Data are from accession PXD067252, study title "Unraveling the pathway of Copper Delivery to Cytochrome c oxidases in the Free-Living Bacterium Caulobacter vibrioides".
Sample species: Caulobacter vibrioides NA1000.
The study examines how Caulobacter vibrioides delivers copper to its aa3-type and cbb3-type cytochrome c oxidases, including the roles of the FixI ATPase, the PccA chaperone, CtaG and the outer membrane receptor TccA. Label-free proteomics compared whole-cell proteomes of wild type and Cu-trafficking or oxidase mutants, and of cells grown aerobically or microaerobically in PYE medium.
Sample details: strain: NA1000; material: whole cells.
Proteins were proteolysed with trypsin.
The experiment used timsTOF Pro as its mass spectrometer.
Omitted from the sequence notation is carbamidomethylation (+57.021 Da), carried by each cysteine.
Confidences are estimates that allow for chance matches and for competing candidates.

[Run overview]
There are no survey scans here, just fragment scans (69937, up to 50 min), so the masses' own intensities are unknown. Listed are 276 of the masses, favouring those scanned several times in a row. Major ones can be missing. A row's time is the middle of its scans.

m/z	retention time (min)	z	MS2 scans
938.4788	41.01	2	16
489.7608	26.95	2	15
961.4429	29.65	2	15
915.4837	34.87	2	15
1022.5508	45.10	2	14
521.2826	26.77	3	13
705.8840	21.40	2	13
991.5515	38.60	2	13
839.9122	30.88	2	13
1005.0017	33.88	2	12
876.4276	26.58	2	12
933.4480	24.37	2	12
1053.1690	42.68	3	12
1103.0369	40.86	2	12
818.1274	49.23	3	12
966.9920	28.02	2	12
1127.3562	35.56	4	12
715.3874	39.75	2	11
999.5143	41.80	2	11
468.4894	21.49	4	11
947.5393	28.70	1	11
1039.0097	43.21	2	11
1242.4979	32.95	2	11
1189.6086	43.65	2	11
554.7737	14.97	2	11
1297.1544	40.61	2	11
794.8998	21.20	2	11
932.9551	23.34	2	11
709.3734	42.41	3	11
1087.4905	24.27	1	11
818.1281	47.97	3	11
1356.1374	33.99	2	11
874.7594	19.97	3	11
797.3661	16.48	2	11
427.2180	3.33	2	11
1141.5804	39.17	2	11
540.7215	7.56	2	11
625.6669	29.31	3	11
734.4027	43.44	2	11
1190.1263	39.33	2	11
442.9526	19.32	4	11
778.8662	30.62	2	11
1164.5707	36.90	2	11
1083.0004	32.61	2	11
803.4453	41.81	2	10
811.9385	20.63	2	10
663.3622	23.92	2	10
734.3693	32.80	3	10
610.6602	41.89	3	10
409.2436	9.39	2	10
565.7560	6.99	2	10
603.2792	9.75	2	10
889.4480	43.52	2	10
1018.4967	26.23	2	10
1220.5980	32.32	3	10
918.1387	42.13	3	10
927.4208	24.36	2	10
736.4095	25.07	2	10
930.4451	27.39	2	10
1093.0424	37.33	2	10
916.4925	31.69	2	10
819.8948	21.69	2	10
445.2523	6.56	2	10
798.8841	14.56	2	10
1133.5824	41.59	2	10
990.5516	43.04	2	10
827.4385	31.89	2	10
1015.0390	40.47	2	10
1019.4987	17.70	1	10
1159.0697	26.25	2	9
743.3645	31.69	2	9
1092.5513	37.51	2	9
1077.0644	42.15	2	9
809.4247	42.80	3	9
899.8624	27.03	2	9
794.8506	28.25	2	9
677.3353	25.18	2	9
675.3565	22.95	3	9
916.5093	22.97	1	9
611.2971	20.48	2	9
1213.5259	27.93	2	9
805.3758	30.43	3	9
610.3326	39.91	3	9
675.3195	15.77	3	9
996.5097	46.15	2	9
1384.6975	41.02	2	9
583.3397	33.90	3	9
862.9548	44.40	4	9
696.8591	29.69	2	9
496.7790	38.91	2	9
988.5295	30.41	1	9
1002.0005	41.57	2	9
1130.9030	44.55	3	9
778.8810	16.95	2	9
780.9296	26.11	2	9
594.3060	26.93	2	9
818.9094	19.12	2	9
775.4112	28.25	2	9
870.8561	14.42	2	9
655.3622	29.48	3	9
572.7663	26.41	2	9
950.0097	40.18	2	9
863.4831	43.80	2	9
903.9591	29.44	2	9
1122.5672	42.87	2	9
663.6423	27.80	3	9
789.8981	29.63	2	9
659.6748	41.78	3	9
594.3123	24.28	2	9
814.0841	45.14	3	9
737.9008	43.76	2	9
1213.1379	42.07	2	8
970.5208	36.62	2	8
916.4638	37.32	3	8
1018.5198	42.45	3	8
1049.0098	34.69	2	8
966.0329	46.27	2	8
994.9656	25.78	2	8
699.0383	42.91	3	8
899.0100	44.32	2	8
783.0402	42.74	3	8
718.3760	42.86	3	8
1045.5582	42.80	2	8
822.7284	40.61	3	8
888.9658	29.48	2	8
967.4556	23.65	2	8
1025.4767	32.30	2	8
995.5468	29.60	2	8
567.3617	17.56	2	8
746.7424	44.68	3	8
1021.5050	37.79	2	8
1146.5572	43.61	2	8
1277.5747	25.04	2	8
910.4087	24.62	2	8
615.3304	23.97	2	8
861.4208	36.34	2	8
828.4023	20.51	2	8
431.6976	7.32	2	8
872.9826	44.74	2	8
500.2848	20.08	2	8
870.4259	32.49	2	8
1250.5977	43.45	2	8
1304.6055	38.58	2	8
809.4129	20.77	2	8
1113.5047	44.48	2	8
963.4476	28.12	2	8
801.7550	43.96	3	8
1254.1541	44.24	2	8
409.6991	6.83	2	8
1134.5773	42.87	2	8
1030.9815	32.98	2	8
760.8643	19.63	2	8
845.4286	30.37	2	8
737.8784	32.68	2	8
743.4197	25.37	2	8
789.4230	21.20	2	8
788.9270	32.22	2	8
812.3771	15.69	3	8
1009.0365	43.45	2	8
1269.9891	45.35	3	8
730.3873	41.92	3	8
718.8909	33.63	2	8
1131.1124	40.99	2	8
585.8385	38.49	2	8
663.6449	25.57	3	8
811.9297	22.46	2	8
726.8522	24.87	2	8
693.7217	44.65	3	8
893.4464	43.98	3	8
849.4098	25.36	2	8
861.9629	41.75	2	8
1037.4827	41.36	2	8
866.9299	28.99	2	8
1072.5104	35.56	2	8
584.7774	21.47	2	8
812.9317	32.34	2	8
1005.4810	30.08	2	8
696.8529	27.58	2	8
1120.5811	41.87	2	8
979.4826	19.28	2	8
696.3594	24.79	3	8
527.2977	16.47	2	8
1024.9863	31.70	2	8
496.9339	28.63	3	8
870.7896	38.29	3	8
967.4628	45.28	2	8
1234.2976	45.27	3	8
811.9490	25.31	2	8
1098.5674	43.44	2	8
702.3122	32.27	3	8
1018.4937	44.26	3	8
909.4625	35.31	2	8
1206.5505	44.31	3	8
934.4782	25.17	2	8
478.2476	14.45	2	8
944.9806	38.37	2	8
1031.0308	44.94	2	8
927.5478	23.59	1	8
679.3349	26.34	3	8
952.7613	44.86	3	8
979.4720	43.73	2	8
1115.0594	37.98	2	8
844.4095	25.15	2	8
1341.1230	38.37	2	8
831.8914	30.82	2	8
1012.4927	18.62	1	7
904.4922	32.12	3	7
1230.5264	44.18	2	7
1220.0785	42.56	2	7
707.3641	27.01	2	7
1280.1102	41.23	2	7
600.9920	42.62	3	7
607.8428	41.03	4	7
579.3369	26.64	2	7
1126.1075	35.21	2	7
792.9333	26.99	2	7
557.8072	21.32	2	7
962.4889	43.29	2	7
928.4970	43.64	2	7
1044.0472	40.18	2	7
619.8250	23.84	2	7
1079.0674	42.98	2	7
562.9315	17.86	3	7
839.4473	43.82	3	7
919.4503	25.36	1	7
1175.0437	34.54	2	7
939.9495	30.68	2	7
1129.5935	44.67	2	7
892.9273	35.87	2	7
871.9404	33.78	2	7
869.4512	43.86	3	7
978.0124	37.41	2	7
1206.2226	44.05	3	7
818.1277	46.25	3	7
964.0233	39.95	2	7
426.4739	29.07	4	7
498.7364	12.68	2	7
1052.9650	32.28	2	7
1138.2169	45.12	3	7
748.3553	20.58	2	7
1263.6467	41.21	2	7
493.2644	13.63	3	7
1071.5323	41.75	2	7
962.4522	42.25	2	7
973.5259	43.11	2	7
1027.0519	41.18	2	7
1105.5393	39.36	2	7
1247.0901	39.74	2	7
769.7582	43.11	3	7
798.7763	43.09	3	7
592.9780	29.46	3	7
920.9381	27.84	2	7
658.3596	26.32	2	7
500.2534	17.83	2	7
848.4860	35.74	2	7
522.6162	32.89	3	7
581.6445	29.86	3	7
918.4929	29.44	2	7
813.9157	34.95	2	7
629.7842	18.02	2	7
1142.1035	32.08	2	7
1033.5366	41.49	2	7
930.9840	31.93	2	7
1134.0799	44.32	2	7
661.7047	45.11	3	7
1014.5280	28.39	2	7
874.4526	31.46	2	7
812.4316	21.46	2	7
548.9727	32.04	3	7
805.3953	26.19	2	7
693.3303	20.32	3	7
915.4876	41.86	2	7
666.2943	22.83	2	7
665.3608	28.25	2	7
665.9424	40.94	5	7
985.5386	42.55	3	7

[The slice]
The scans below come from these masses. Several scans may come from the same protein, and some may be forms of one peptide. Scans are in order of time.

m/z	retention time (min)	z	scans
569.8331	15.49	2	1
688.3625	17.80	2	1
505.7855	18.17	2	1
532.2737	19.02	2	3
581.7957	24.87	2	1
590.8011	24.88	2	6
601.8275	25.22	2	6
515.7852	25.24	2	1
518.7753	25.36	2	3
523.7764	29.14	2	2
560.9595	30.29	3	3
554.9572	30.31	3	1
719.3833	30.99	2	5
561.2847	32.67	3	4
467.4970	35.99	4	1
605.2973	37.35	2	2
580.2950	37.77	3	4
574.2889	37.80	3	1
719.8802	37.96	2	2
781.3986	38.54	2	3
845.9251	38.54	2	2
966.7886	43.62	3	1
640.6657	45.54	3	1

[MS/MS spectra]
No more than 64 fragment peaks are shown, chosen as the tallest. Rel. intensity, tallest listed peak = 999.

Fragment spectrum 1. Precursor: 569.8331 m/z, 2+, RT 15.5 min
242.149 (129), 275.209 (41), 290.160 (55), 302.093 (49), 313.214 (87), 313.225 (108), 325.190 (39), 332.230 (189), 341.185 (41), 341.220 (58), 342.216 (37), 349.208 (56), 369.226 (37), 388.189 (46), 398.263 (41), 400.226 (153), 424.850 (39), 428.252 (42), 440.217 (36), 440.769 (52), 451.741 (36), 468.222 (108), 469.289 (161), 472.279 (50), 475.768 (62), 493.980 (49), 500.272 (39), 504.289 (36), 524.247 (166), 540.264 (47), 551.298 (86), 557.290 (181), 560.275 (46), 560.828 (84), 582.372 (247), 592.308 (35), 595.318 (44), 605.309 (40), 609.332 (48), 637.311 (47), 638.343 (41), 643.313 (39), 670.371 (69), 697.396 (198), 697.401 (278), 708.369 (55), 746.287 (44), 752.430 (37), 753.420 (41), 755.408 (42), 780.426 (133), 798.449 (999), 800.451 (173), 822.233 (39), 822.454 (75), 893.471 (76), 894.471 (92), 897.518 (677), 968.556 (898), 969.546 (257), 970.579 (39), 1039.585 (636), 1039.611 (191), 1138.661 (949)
What each peak is: 798.449 y7 | 1138.661 parent | 968.556 y9 | 897.518 y8 | 1039.585 y10 | 697.401 y6 | 582.372 y5 | 332.230 y3 | 557.290 b6 | 469.289 y4 | 242.149 b3 | 313.225 a4 | 560.828 parent-H2O 2+ | 670.371 b7 | 341.220 b4 | 349.208 y6 2+ | 275.209 y2
Possible peptides:
* VAAVTDLHGKK | confident, 99%

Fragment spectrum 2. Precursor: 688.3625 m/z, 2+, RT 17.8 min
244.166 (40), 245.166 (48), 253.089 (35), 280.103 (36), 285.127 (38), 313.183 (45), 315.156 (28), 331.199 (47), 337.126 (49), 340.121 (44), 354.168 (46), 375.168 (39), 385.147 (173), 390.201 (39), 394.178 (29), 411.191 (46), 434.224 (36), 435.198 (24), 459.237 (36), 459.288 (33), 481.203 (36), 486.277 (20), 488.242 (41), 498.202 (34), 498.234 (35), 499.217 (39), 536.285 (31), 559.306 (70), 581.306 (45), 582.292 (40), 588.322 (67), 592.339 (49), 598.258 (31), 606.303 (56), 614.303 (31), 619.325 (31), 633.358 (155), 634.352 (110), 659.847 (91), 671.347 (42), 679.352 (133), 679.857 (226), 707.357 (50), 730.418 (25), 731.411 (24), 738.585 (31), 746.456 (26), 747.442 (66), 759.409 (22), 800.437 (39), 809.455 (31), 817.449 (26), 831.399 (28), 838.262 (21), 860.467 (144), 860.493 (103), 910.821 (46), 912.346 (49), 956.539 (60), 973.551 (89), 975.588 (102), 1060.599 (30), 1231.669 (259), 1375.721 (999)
What each peak is: 1375.721 parent | 1231.669 y13 | 679.857 parent-NH3 2+ | 385.147 b6-H2O | 633.358 y6 | 679.352 parent-H2O 2+ | 860.493 y8 | 659.847 y14 2+ | 973.551 y9 | 559.306 y11 2+ | 956.539 y9-NH3 | 606.303 b14-H2O 2+ | 331.199 y3 | 313.183 y3-H2O | 244.166 y2 | 390.201 SSKS internal | 498.234 b7-H2O | 459.288 y4 | 1060.599 y10
Possible peptides:
* GSGGGSINLSSKSPK | confident, 99%

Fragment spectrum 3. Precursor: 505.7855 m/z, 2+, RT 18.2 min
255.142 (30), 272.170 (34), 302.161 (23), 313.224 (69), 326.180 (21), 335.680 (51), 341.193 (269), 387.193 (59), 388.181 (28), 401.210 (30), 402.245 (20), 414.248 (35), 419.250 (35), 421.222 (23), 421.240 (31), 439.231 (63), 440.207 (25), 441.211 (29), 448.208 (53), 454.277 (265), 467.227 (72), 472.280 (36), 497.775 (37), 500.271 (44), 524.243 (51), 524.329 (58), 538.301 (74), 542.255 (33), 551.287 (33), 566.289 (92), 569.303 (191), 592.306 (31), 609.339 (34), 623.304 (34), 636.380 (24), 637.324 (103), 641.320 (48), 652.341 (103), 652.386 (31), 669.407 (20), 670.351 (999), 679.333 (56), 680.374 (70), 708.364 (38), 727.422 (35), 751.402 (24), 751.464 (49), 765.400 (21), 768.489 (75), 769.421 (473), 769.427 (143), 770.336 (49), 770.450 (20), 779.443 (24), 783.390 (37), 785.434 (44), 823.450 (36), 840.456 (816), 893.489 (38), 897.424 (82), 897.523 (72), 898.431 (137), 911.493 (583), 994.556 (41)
Against scan 1, this peptide measures about 128.10 Da lighter. Shifted by that mass: scan 1's y4 to 341.193 (y3 here), y5 to 454.277 (y4 here), y6 to 569.303 (y5 here), y7 to 670.351 (y6 here), y8 to 769.421 (y7 here).
What each peak is: 670.351 y6 | 840.456 y8 | 911.493 y9 | 769.421 y7 | 341.193 y3 | 454.277 y4 | 569.303 y5 | 652.341 y6-H2O | 467.227 TDLH internal | 335.680 y6 2+ | 893.489 y9-H2O | 751.402 y7-H2O
Possible peptides:
* VAAVTDLHGK | confident, 99%

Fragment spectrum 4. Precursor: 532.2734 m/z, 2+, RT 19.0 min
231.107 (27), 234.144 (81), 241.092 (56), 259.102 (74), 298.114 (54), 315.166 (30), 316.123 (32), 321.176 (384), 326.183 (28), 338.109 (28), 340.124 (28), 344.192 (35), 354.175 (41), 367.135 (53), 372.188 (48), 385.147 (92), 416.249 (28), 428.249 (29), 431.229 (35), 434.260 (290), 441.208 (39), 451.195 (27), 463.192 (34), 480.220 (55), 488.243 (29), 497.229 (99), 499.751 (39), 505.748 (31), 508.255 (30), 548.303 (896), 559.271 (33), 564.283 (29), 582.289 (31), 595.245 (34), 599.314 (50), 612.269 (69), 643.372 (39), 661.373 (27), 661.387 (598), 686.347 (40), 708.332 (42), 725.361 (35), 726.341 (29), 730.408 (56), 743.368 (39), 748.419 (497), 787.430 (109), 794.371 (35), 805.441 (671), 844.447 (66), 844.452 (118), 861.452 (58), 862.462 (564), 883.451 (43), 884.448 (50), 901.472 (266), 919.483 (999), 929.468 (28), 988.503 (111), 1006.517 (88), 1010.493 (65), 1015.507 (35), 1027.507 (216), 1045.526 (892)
Against scan 2, the neutral mass is about 312.18 Da lighter. Shifted by that mass: scan 2's y6 to 321.176 (y3 here), y8 to 548.303 (y5 here), y9 to 661.387 (y6 here), y10 to 748.419 (y7 here), y13 to 919.483 (y10 here).
What each peak is: 919.483 y10 | 548.303 y5 | 805.441 y8 | 661.387 y6 | 862.462 y9 | 748.419 y7 | 321.176 y3 | 434.260 y4 | 901.472 y10-H2O | 844.452 y9-H2O | 988.503 y11-H2O | 787.430 y8-H2O | 385.147 b6-H2O | 1006.517 y11 | 234.144 y2 | 259.102 b4 | 612.269 b8-H2O | 730.408 y7-H2O | 241.092 b4-H2O | 298.114 b5-H2O | 372.188 GSIN internal | 643.372 y6-H2O | 743.368 b9 | 725.361 b9-H2O | 316.123 b5 | 315.166 SIN internal | 428.249 SINL internal | 726.341 b9-NH3 | 416.249 y4-H2O | 231.107 a4
Possible peptides:
* GSGGGSINLSSK | confident, 99%

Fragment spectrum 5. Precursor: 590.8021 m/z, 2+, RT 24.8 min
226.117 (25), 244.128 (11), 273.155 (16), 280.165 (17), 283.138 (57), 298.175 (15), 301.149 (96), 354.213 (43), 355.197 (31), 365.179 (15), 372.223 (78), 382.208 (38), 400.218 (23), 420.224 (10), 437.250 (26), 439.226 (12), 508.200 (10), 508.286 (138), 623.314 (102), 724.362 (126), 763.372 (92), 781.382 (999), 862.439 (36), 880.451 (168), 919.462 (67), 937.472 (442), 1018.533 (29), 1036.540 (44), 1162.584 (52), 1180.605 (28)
What each peak is: 781.382 y7 | 937.472 y9 | 880.451 y8 | 508.286 y4 | 724.362 y6 | 623.314 y5 | 301.149 b4 | 763.372 y7-H2O | 372.223 a5 | 919.462 y9-H2O | 283.138 b4-H2O | 1036.540 y10 | 382.208 b5-H2O | 862.439 y8-H2O | 1018.533 y10-H2O | 437.250 y3 | 226.117 b3-H2O | 400.218 b5 | 273.155 a4 | 439.226 b6-H2O | 244.128 b3 | 420.224 y3-NH3
Possible peptides:
* GSVGVGTDAYVR | confident, 99%

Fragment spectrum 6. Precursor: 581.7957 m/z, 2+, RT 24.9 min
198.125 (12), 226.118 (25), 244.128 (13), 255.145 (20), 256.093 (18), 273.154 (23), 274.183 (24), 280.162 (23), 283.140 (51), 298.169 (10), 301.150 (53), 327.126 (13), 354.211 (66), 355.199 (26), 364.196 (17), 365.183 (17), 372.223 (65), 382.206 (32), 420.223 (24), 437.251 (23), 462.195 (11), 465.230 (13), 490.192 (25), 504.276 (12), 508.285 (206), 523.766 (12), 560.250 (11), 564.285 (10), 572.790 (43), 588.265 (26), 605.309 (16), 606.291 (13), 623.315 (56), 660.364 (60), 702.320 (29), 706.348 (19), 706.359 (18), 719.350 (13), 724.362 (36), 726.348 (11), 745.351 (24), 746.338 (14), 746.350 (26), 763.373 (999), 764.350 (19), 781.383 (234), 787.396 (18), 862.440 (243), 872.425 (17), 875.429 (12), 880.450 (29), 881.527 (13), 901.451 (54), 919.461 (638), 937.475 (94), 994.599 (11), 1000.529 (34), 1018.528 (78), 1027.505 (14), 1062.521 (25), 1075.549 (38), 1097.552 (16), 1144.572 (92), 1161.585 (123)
What each peak is: no ion series assigned
Possible peptides: not identified

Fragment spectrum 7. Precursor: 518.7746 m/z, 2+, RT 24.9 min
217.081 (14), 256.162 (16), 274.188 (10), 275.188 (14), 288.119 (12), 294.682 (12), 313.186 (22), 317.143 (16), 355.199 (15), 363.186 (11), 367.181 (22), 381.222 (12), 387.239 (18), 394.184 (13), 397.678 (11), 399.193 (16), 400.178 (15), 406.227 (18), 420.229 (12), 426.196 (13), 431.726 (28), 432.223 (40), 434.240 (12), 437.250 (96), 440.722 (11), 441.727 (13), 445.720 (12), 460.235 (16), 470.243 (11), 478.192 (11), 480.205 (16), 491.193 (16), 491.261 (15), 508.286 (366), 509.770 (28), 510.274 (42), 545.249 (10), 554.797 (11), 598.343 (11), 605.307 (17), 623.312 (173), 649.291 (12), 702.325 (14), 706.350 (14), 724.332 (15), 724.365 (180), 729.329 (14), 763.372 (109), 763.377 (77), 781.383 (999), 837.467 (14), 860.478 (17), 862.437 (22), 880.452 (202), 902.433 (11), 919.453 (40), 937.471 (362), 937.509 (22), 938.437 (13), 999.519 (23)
Compared with scan 5, this peptide measures about 144.06 Da lighter. Recurring here: that scan's y3, y4, y5, y6, y7, y8 and y9. Moved by the same mass: that scan's b5 to 256.162 (b3 here).
What each peak is: 781.383 y7 | 508.286 y4 | 937.471 y9 | 880.452 y8 | 724.365 y6 | 623.312 y5 | 763.372 b8 | 437.250 y3 | 919.453 y9-H2O | 509.770 parent-H2O 2+ | 431.726 y8-H2O 2+ | 313.186 b4 | 862.437 b9 | 605.307 y5-H2O | 460.235 y9-H2O 2+ | 256.162 b3 | 491.261 y4-NH3 | 217.081 TD internal | 706.350 y6-H2O | 420.229 y3-NH3 | 288.119 TDA internal | 440.722 y8 2+ | 274.188 y2
Possible peptides:
* VGVGTDAYVR | confident, 99%

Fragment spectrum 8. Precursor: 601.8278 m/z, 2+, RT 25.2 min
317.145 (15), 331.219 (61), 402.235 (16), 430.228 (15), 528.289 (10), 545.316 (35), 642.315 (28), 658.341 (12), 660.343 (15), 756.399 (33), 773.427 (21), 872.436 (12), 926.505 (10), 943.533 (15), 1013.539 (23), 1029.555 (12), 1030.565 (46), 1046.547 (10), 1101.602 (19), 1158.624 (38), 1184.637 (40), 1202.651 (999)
What each peak is: 1202.651 parent | 331.219 y2 | 1030.565 y9 | 545.316 y4 | 756.399 y6-NH3 | 1013.539 y9-NH3 | 773.427 y6 | 1101.602 y10 | 402.235 a5 | 430.228 b5 | 943.533 y8 | 317.145 b4 | 660.343 y5 | 872.436 b9 | 658.341 b7 | 926.505 y8-NH3 | 528.289 y4-NH3
Possible peptides:
* TASGILDVDRR | confident, 99%

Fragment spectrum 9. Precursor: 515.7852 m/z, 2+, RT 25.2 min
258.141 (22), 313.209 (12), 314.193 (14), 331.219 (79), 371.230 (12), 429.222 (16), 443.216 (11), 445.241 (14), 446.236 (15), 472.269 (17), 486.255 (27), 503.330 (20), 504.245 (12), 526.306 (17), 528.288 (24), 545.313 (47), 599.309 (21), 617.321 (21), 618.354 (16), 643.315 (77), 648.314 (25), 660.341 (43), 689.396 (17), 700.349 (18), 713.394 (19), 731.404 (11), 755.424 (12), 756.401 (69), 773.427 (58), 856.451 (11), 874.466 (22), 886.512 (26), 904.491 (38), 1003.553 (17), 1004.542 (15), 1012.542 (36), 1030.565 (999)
Against scan 8, this peptide measures about 172.09 Da lighter. Recurring here: scan 8's y2, y4, y5 and y6. Shifted by that mass: that scan's b5 to 258.141 (b3 here), b7 to 486.255 (b5 here), b9 to 700.349 (b7 here).
What each peak is: 1030.565 parent | 331.219 y2 | 643.315 y5-NH3 | 756.401 y6-NH3 | 773.427 y6 | 545.313 y4 | 660.341 y5 | 486.255 b5 | 886.512 y7 | 528.288 y4-NH3 | 258.141 b3 | 700.349 b7 | 472.269 y8 2+ | 429.222 y3-NH3 | 314.193 y2-NH3 | 755.424 y6-H2O | 371.230 b4 | 313.209 y2-H2O | 443.216 LDVD internal | 856.451 b8
Possible peptides:
* SGILDVDRR | confident, 99%

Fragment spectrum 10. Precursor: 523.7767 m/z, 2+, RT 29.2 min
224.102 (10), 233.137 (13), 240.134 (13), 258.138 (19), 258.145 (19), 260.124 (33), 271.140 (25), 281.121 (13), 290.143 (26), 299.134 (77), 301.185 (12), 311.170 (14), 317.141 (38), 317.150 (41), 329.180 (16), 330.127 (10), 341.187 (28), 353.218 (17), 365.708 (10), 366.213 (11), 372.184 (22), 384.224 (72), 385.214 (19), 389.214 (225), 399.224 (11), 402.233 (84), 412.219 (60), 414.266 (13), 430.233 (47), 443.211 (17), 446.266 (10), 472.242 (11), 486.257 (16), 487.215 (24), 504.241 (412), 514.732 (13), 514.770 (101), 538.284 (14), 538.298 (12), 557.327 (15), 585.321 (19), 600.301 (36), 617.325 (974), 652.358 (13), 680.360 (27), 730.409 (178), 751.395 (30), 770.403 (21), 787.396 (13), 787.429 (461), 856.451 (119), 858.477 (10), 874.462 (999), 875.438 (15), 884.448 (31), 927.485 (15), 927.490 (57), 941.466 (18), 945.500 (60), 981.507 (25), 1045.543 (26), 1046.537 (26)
Against scan 8, this peptide measures about 156.10 Da lighter. The peaks in common include that scan's b5. Shifted by that mass: that scan's y4 to 389.214 (y3 here), y5 to 504.241 (y4 here), y6 to 617.325 (y5 here), y8 to 787.429 (y7 here), y9 to 874.462 (y8 here).
What each peak is: 874.462 y8 | 617.325 y5 | 787.429 y7 | 504.241 y4 | 389.214 y3 | 730.409 y6 | 856.451 y8-H2O | 514.770 parent-H2O 2+ | 402.233 a5 | 299.134 b4-H2O | 945.500 y9 | 412.219 b5-H2O | 927.490 y9-H2O | 430.233 b5 | 600.301 y5-NH3 | 260.124 b3 | 290.143 y2 | 487.215 y4-NH3 | 372.184 y3-NH3 | 770.403 y7-NH3 | 258.145 SGI internal | 385.214 y7-H2O 2+ | 443.211 LDVD internal | 329.180 ASGI internal | 240.134 SGI-H2O internal | 399.224 GILD internal | 365.708 y6 2+ | 330.127 DVD internal
Possible peptides:
* TASGILDVDR | confident, 99%

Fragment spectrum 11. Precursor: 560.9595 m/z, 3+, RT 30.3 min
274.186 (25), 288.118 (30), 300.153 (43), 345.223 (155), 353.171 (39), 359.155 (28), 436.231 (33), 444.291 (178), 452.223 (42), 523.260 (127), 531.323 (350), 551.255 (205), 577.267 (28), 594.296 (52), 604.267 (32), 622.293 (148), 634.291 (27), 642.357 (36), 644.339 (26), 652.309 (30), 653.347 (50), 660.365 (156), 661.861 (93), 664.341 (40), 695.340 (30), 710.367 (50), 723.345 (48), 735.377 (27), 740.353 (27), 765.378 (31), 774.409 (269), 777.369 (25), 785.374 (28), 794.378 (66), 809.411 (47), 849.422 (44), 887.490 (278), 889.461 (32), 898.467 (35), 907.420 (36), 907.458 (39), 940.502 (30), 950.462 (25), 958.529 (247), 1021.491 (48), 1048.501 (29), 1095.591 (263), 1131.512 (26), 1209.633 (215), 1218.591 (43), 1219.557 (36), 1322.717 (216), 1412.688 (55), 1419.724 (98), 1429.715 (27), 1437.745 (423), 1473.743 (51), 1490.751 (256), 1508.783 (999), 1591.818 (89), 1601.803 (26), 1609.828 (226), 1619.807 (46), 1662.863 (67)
What each peak is: 1508.783 y14 | 1437.745 y13 | 531.323 y5 | 887.490 y8 | 774.409 y7 | 1095.591 y10 | 958.529 y9 | 1609.828 y15 | 1322.717 y12 | 1209.633 y11 | 444.291 y4 | 660.365 y6 | 345.223 y3 | 1419.724 y13-H2O | 661.861 y12 2+ | 1591.818 y15-H2O | 794.378 b8 | 653.347 y12-NH3 2+ | 710.367 y13-H2O 2+ | 723.345 b7 | 300.153 ADL internal | 907.458 b9 | 353.171 b7-H2O 2+ | 642.357 y6-H2O | 1219.557 b12-H2O | 436.231 LNHA internal | 889.461 b9-H2O | 288.118 TAD internal | 695.340 b14-H2O 2+ | 359.155 b4 | 274.186 y2
Possible peptides:
* ATADLNHALNESVAVR | confident, 99%

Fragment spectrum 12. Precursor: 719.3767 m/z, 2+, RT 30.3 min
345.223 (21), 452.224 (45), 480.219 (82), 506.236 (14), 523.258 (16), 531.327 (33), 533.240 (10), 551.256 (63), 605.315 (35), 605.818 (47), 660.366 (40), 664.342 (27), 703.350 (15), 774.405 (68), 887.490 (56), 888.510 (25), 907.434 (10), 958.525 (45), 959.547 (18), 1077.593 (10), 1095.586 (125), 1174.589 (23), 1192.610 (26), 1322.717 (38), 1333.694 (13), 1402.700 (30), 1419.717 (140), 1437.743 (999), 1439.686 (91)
Relative to scan 11, the neutral mass is about 243.12 Da lighter. The peaks in common include scan 11's y3, y5, y6, y7, y8, y9, y10 and y12. Moved by the same mass: that scan's b7 to 480.219 (b4 here), b8 to 551.256 (b5 here), b9 to 664.342 (b6 here).
What each peak is: 1437.743 parent | 1095.586 y10 | 480.219 b4 | 774.405 y7 | 551.256 b5 | 887.490 y8 | 605.818 y11 2+ M+1 | 452.224 a4 | 958.525 y9 | 660.366 y6 | 1322.717 y12 | 605.315 y11 2+ | 531.327 y5 | 664.342 b6 | 1192.610 y11-NH3 | 345.223 y3 | 523.258 a5 | 907.434 b8 | 533.240 b5-H2O | 1077.593 y10-H2O
Possible peptides:
* DLNHALNESVAVR | confident, 99%

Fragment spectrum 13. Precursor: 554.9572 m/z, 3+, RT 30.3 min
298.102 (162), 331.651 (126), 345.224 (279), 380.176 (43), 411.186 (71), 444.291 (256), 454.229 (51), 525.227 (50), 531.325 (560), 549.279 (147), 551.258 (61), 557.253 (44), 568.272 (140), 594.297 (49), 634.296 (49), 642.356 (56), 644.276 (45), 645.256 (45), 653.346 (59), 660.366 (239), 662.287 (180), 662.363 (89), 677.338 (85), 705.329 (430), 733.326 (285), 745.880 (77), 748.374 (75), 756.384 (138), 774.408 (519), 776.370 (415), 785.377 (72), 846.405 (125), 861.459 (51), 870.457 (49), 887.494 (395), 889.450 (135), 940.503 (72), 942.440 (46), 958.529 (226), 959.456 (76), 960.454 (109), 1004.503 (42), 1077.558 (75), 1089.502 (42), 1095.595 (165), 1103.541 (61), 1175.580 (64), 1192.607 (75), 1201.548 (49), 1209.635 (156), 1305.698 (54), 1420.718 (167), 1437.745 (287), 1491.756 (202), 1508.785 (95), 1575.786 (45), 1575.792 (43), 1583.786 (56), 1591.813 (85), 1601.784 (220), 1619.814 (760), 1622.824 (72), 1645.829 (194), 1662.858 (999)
Relative to scan 11, this peptide measures about 18.01 Da lighter. Shared peaks include scan 11's y6, y7, y8, y9, y10, y11, y13 and y14. Moved by the same mass: that scan's b7 to 705.329, b8 to 776.370, b9 to 889.450, y15 to 1591.813.
What each peak is: 1662.858 parent | 531.325 y5 | 774.408 y7 | 705.329 b7 | 776.370 b8 | 887.494 y8 | 1437.745 y13 | 345.224 y3 | 444.291 y4 | 660.366 y6 | 958.529 y9 | 1491.756 y14-NH3 | 1420.718 y13-NH3 | 1095.595 y10 | 1209.635 y11 | 549.279 parent-NH3 3+ | 568.272 b6 | 889.450 b9 | 1508.785 y14 | 677.338 a7 | 1591.813 y15 | 745.880 y14-H2O 2+ | 1192.607 y11-NH3 | 748.374 a8 | 653.346 y12-NH3 2+ | 642.356 y6-H2O | 1305.698 y12-NH3 | 454.229 b5 | 861.459 a9 | 1201.548 b12-H2O | 870.457 y8-NH3 | 380.176 b8-NH3 2+
Possible peptides:
* AT[-18.0106]ADLNHALNESVAVR | possible, 50%
* ATAD[-18.0106]LNHALNESVAVR | unlikely, 35%
* other | unlikely, 15%

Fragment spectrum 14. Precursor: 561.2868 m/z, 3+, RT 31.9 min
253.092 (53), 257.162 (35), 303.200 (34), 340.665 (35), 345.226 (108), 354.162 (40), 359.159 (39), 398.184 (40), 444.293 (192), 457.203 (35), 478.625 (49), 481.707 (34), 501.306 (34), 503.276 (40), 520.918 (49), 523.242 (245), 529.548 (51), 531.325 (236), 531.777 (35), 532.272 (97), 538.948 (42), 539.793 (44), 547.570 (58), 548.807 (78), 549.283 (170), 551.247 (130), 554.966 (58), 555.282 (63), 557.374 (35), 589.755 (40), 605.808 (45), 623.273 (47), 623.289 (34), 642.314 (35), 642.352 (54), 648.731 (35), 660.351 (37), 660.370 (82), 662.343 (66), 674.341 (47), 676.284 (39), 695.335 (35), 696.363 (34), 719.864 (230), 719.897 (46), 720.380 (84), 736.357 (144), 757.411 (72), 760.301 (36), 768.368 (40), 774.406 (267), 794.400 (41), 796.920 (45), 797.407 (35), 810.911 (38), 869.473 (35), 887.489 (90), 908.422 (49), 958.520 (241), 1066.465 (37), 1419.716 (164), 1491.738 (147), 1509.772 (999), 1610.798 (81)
Compared with scan 11, this peptide measures about 0.98 Da heavier. Shared peaks include that scan's b4, y3, y4, y5, y6, y7, y8 and y9. Moved by the same mass, divided by the ion's charge: scan 11's y12 2+ to 662.343, y14 to 1509.772, y15 to 1610.798.
What each peak is: 1509.772 y14 | 774.406 y7 | 958.520 y9 | 531.325 y5 | 719.864 y13 2+ | 444.293 y4 | 1491.738 y14-H2O | 345.226 y3 | 887.489 y8 | 660.370 y6 | 1610.798 y15 | 662.343 y12 2+ | 555.282 parent-H2O 3+ | 642.352 y6-H2O | 253.092 N[+0.9840]H internal | 605.808 y11 2+ | 796.920 y15-H2O 2+ | 539.793 y10-NH3 2+ | 398.184 b8 2+ | 359.159 b4 | 257.162 y2-NH3 | 797.407 y15-NH3 2+ | 869.473 y8-H2O
Possible peptides:
* ATADLN[+0.9840]HALNESVAVR | probable, 95%

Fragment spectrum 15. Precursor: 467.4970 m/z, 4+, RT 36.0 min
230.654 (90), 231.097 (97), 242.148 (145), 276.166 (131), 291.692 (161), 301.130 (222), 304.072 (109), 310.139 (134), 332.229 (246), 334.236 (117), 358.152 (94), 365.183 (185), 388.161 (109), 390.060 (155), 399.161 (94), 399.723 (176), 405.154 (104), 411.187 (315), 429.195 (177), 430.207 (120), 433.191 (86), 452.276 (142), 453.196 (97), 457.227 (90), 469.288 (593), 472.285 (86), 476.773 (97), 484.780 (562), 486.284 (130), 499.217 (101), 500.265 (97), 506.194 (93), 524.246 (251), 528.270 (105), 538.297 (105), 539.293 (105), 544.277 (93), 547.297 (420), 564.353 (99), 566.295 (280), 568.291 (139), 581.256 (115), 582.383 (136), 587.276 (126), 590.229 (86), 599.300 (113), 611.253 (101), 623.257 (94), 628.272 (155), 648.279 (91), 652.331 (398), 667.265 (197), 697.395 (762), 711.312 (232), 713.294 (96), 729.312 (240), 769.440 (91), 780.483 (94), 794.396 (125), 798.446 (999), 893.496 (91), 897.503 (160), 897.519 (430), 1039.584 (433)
Against scan 1, this peptide measures about 728.31 Da heavier. Shared peaks include scan 1's y3, y4, y5, y6, y7, y8 and y10.
What each peak is: 798.446 y7 | 697.395 y6 | 469.288 y4 | 484.780 y9 2+ | 1039.584 y10 | 897.519 y8 | 332.229 y3 | 729.312 b6 | 711.312 b6-H2O | 301.130 b2 | 429.195 PTET internal | 399.723 y7 2+ | 291.692 y5 2+ | 628.272 b5 | 242.148 VAA internal | 582.383 y5 | 599.300 PTETVA internal | 528.270 PTETV internal | 611.253 b5-NH3 | 231.097 TE internal
Possible peptides:
* WNPTETVAAVTDLHGKK | confident, 99%

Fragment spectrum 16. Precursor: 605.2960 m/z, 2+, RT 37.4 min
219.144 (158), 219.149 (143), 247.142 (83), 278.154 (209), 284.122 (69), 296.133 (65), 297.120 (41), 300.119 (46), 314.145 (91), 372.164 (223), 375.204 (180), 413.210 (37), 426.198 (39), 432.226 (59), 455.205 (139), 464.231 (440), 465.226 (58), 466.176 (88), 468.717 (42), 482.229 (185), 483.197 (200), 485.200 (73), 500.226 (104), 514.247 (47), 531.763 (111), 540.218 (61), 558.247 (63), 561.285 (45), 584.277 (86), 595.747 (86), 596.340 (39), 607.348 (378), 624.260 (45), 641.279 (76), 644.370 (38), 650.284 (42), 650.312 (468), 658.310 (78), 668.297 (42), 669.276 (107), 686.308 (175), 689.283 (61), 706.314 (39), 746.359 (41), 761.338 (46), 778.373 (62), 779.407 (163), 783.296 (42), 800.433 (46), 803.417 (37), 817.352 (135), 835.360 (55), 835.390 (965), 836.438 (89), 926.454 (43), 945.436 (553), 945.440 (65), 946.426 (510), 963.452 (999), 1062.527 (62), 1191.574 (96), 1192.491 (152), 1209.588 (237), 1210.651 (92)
What each peak is: 963.452 y7 | 835.390 y6 | 946.426 y7-NH3 | 650.312 y4 | 464.231 y3 | 1209.588 parent | 372.164 GQW internal | 278.154 y2 | 482.229 y7 2+ | 375.204 b3 | 219.149 a2 | 531.763 y8 2+ | 500.226 QGQW internal | 314.145 QGQ internal | 247.142 b2 | 558.247 GQWW internal | 778.373 y5 | 1062.527 y8 | 432.226 b4 | 761.338 y5-NH3 | 746.359 b6
Possible peptides:
* FVQGQWWMK | confident, 99%

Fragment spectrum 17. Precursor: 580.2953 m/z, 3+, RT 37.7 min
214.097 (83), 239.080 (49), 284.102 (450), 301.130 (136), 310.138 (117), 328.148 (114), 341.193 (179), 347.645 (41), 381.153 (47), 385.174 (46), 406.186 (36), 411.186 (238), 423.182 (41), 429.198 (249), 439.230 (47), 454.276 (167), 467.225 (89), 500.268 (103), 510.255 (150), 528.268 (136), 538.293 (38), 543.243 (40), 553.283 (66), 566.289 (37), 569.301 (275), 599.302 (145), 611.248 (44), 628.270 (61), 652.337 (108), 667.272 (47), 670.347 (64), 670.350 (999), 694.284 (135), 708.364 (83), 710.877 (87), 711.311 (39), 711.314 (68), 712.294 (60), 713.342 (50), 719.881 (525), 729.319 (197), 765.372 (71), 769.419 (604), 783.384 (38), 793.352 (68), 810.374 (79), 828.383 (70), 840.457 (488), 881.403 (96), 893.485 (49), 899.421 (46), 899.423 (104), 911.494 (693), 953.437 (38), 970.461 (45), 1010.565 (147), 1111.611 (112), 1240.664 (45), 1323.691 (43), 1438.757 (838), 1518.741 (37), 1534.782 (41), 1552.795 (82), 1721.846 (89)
Against scan 15, the neutral mass is about 128.09 Da lighter. The peaks in common include that scan's b2, b5 and b6. Moved by the same mass: that scan's y4 to 341.193 (y3 here), y6 to 569.301 (y5 here), y7 to 670.350 (y6 here), y8 to 769.419 (y7 here), y10 to 911.494 (y9 here).
What each peak is: 670.350 y6 | 1438.757 y14 | 911.494 y9 | 769.419 y7 | 719.881 y14 2+ | 840.457 y8 | 284.102 b2-NH3 | 569.301 y5 | 429.198 PTET internal | 729.319 b6 | 341.193 y3 | 454.276 y4 | 1010.565 y10 | 599.302 PTETVA internal | 301.130 b2 | 528.268 PTETV internal | 310.138 PTE-H2O internal | 328.148 PTE internal | 1111.611 y11 | 652.337 y6-H2O | 899.423 b8 | 467.225 TDLH internal | 710.877 y14-H2O 2+ | 1552.795 y15 | 810.374 b7-H2O | 828.383 b7 | 628.270 b5 | 712.294 b6-NH3 | 893.485 y9-H2O | 381.153 b3-NH3 | 970.461 b9 | 1240.664 y12 | 611.248 b5-NH3 | 1323.691 y13-H2O | 1534.782 y15-H2O | 711.311 b6-H2O | 953.437 b9-NH3
Possible peptides:
* WNPTETVAAVTDLHGK | confident, 99%

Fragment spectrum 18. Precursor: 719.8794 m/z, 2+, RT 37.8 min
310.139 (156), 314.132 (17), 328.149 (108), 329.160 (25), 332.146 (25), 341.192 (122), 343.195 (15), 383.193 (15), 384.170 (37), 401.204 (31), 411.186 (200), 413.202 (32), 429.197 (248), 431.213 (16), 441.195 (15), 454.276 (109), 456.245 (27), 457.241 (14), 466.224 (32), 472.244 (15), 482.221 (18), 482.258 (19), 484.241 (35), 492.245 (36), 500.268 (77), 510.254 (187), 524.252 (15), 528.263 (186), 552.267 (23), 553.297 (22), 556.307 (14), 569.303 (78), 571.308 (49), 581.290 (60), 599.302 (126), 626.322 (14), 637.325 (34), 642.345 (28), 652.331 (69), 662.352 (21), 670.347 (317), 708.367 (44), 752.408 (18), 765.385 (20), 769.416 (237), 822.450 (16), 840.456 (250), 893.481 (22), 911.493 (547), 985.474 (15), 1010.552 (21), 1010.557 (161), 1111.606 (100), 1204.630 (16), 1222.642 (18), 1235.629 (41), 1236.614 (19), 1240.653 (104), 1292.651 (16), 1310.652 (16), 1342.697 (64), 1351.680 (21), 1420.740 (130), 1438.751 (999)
Compared with scan 17, this peptide measures about 300.12 Da lighter. The peaks in common include that scan's y3, y4, y5, y8, y9, y10, y11 and y12. Shifted by that mass: scan 17's b5 to 328.149 (b3 here), b6 to 429.197 (b4 here), b7 to 528.263 (b5 here), b8 to 599.302 (b6 here).
What each peak is: 1438.751 parent | 911.493 y9 | 840.456 y8 | 429.197 b4 | 411.186 b4-H2O | 510.254 b5-H2O | 528.263 b5 | 1010.557 y10 | 310.139 b3-H2O | 599.302 b6 | 341.192 y3 | 454.276 y4 | 328.149 b3 | 1240.653 y12 | 1111.606 y11 | 569.303 y5 | 500.268 a5 | 652.331 b7-H2O | 581.290 b6-H2O | 571.308 a6 | 1235.629 b12 | 401.204 a4 | 456.245 y9 2+ | 332.146 TET internal | 893.481 y9-H2O | 662.352 y13-H2O 2+ | 1222.642 y12-H2O | 314.132 TET-H2O internal | 431.213 TETV internal | 822.450 y8-H2O | 1292.651 b13 | 343.195 TVAA internal | 985.474 b10 | 556.307 y11 2+
Possible peptides:
* PTETVAAVTDLHGK | confident, 99%

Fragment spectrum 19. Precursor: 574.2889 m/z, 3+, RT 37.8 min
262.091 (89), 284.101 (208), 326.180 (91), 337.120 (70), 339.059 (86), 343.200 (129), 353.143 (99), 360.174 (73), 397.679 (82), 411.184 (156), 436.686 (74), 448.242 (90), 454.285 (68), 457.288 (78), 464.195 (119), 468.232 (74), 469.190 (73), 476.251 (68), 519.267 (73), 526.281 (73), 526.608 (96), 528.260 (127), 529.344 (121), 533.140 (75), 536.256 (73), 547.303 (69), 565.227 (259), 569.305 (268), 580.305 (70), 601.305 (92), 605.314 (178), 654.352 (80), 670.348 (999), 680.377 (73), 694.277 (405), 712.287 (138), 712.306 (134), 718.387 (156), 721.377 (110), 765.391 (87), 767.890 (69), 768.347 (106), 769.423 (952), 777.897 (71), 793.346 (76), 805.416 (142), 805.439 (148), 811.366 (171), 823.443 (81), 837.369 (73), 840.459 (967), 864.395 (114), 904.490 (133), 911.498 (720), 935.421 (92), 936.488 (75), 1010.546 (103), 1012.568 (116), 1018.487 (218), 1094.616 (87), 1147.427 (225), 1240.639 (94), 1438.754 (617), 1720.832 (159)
What each peak is: no ion series assigned
Possible peptides: unknown

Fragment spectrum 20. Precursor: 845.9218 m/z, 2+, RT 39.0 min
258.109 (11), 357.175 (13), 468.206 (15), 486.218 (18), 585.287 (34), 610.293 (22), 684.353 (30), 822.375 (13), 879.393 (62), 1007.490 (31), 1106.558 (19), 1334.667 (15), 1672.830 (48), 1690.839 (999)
What each peak is: 1690.839 parent | 879.393 y9 | 585.287 b5 | 1007.490 y10 | 684.353 b6 | 610.293 y6 | 1106.558 y11 | 486.218 b4 | 468.206 b4-H2O | 1334.667 y13 | 822.375 y8 | 357.175 b3 | 258.109 b2
Possible peptides:
* EQVEVVKGPDSAYGGR | confident, 99%

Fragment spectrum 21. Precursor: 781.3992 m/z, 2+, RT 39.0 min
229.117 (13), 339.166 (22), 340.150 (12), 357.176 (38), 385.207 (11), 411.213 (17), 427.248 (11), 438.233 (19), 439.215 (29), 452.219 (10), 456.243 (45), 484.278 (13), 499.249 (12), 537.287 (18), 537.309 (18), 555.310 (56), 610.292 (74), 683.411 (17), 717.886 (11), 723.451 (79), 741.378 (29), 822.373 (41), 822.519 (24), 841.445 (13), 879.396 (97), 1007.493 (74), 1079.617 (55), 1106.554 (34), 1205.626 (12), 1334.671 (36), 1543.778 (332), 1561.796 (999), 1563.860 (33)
Against scan 20, the neutral mass is about 129.05 Da lighter. Recurring here: scan 20's y6, y8, y9, y10, y11 and y13. Moved by the same mass: that scan's b4 to 357.176 (b3 here), b5 to 456.243 (b4 here), b6 to 555.310 (b5 here).
What each peak is: 1561.796 parent | 879.396 y9 | 610.292 y6 | 1007.493 y10 | 555.310 b5 | 456.243 b4 | 822.373 y8 | 357.176 b3 | 1334.671 y13 | 1106.554 y11 | 439.215 b4-NH3 | 339.166 b3-H2O | 438.233 b4-H2O | 537.309 b5-H2O | 683.411 b6 | 1205.626 y12 | 340.150 b3-NH3 | 452.219 y4
Possible peptides:
* QVEVVKGPDSAYGGR | confident, 99%

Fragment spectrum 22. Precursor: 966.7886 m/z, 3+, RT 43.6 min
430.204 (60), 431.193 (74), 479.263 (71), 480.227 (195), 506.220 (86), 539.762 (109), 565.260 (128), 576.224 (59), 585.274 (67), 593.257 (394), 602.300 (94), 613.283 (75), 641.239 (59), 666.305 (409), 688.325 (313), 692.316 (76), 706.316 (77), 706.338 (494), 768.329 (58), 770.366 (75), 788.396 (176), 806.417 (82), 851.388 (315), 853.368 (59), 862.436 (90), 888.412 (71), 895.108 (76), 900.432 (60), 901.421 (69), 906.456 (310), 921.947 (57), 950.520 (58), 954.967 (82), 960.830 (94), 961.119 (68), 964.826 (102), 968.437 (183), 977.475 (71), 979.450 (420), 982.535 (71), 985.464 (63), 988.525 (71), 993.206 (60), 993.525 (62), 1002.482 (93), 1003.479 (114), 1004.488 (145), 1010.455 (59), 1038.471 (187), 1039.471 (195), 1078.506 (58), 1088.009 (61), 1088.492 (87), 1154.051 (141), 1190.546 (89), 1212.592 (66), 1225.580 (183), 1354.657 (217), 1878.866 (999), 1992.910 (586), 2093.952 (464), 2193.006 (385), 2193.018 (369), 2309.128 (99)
What each peak is: 1878.866 y17 | 1992.910 y18 | 706.338 b6 | 2093.952 y19 | 979.450 y7 | 666.305 y4 | 593.257 b5 | 2193.018 y20 | 851.388 y6 | 688.325 b6-H2O | 906.456 b8 | 480.227 y3 | 1038.471 y19-H2O 2+ | 1225.580 y9 | 565.260 a5 | 1003.479 b9-NH3 | 539.762 y8 2+ | 1002.482 b9-H2O | 1088.492 y20-NH3 2+ | 961.119 parent-NH3 3+ | 1088.009 y20-H2O 2+ | 576.224 b5-NH3 | 1078.506 y8
Possible peptides:
* SLNDYIVTNPGDGGAAQFVQGQWWM[+15.9949]K | probable, 90%

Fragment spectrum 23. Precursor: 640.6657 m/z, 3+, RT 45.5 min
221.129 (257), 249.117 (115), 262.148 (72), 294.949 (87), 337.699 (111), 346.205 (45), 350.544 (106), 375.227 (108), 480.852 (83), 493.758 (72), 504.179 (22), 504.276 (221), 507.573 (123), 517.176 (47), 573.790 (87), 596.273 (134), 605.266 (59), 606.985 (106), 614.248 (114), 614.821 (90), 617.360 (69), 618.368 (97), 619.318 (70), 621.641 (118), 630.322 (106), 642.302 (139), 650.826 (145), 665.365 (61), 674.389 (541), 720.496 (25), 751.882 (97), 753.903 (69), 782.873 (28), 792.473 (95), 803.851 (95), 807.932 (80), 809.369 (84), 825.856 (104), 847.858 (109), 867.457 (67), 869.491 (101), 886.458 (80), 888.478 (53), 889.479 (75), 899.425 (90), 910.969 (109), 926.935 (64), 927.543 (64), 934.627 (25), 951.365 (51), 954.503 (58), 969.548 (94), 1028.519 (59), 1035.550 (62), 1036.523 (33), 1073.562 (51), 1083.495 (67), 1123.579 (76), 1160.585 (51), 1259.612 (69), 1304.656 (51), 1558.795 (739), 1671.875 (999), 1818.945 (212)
What each peak is: 1671.875 y15 | 1558.795 y14 | 674.389 y6 | 221.129 a2 | 504.276 y4 | 1818.945 y16 | 337.699 y6 2+ | 606.985 y16 3+ | 630.322 y11 2+ | 262.148 y2 | 617.360 y5 | 1035.550 y9 | 888.478 y8
Possible peptides:
* TFLGLEHSFDVGLELSR | confident, 99%

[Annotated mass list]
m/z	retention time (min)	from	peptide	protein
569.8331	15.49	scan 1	VAAVTDLHGKK	TonB-dependent receptor (A0A0H3C5S7)
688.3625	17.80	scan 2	GSGGGSINLSSKSPK	TonB-dependent receptor (A0A0H3C5S7)
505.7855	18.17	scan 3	VAAVTDLHGK	TonB-dependent receptor (A0A0H3C5S7)
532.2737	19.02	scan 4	GSGGGSINLSSK	TonB-dependent receptor (A0A0H3C5S7)
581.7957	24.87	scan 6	unassigned	-
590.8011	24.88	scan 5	GSVGVGTDAYVR	TonB-dependent receptor (A0A0H3C5S7)
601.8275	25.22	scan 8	TASGILDVDRR	TonB-dependent receptor (A0A0H3C5S7)
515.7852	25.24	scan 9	SGILDVDRR	TonB-dependent receptor (A0A0H3C5S7)
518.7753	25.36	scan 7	VGVGTDAYVR	TonB-dependent receptor (A0A0H3C5S7)
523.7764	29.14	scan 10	TASGILDVDR	TonB-dependent receptor (A0A0H3C5S7)
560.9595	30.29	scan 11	ATADLNHALNESVAVR	TonB-dependent receptor (A0A0H3C5S7)
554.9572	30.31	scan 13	AT[-18.0106]ADLNHALNESVAVR (site uncertain)	TonB-dependent receptor (A0A0H3C5S7)
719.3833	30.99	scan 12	DLNHALNESVAVR	TonB-dependent receptor (A0A0H3C5S7)
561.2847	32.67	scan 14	ATADLN[+0.9840]HALNESVAVR	TonB-dependent receptor (A0A0H3C5S7)
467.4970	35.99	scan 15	WNPTETVAAVTDLHGKK	TonB-dependent receptor (A0A0H3C5S7)
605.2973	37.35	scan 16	FVQGQWWMK	TonB-dependent receptor (A0A0H3C5S7)
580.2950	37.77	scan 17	WNPTETVAAVTDLHGK	TonB-dependent receptor (A0A0H3C5S7)
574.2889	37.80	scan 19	unassigned	-
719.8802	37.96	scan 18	PTETVAAVTDLHGK	TonB-dependent receptor (A0A0H3C5S7)
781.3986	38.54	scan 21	QVEVVKGPDSAYGGR	TonB-dependent receptor (A0A0H3C5S7)
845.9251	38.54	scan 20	EQVEVVKGPDSAYGGR	TonB-dependent receptor (A0A0H3C5S7)
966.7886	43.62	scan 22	SLNDYIVTNPGDGGAAQFVQGQWWM[+15.9949]K	TonB-dependent receptor (A0A0H3C5S7)
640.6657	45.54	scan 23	TFLGLEHSFDVGLELSR	TonB-dependent receptor (A0A0H3C5S7)

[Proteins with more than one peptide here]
- Scans 1, 2, 3, 4, 5, 7, 8, 9, 10, 11, 12, 13, 14, 15, 16, 17, 18, 20, 21, 22 and 23: 19 peptides of TonB-dependent receptor (CCNA_00028, A0A0H3C5S7). These scans cover residues 155-185, 192-219, 284-294, 335-360 and 367-400 of its 773 residues.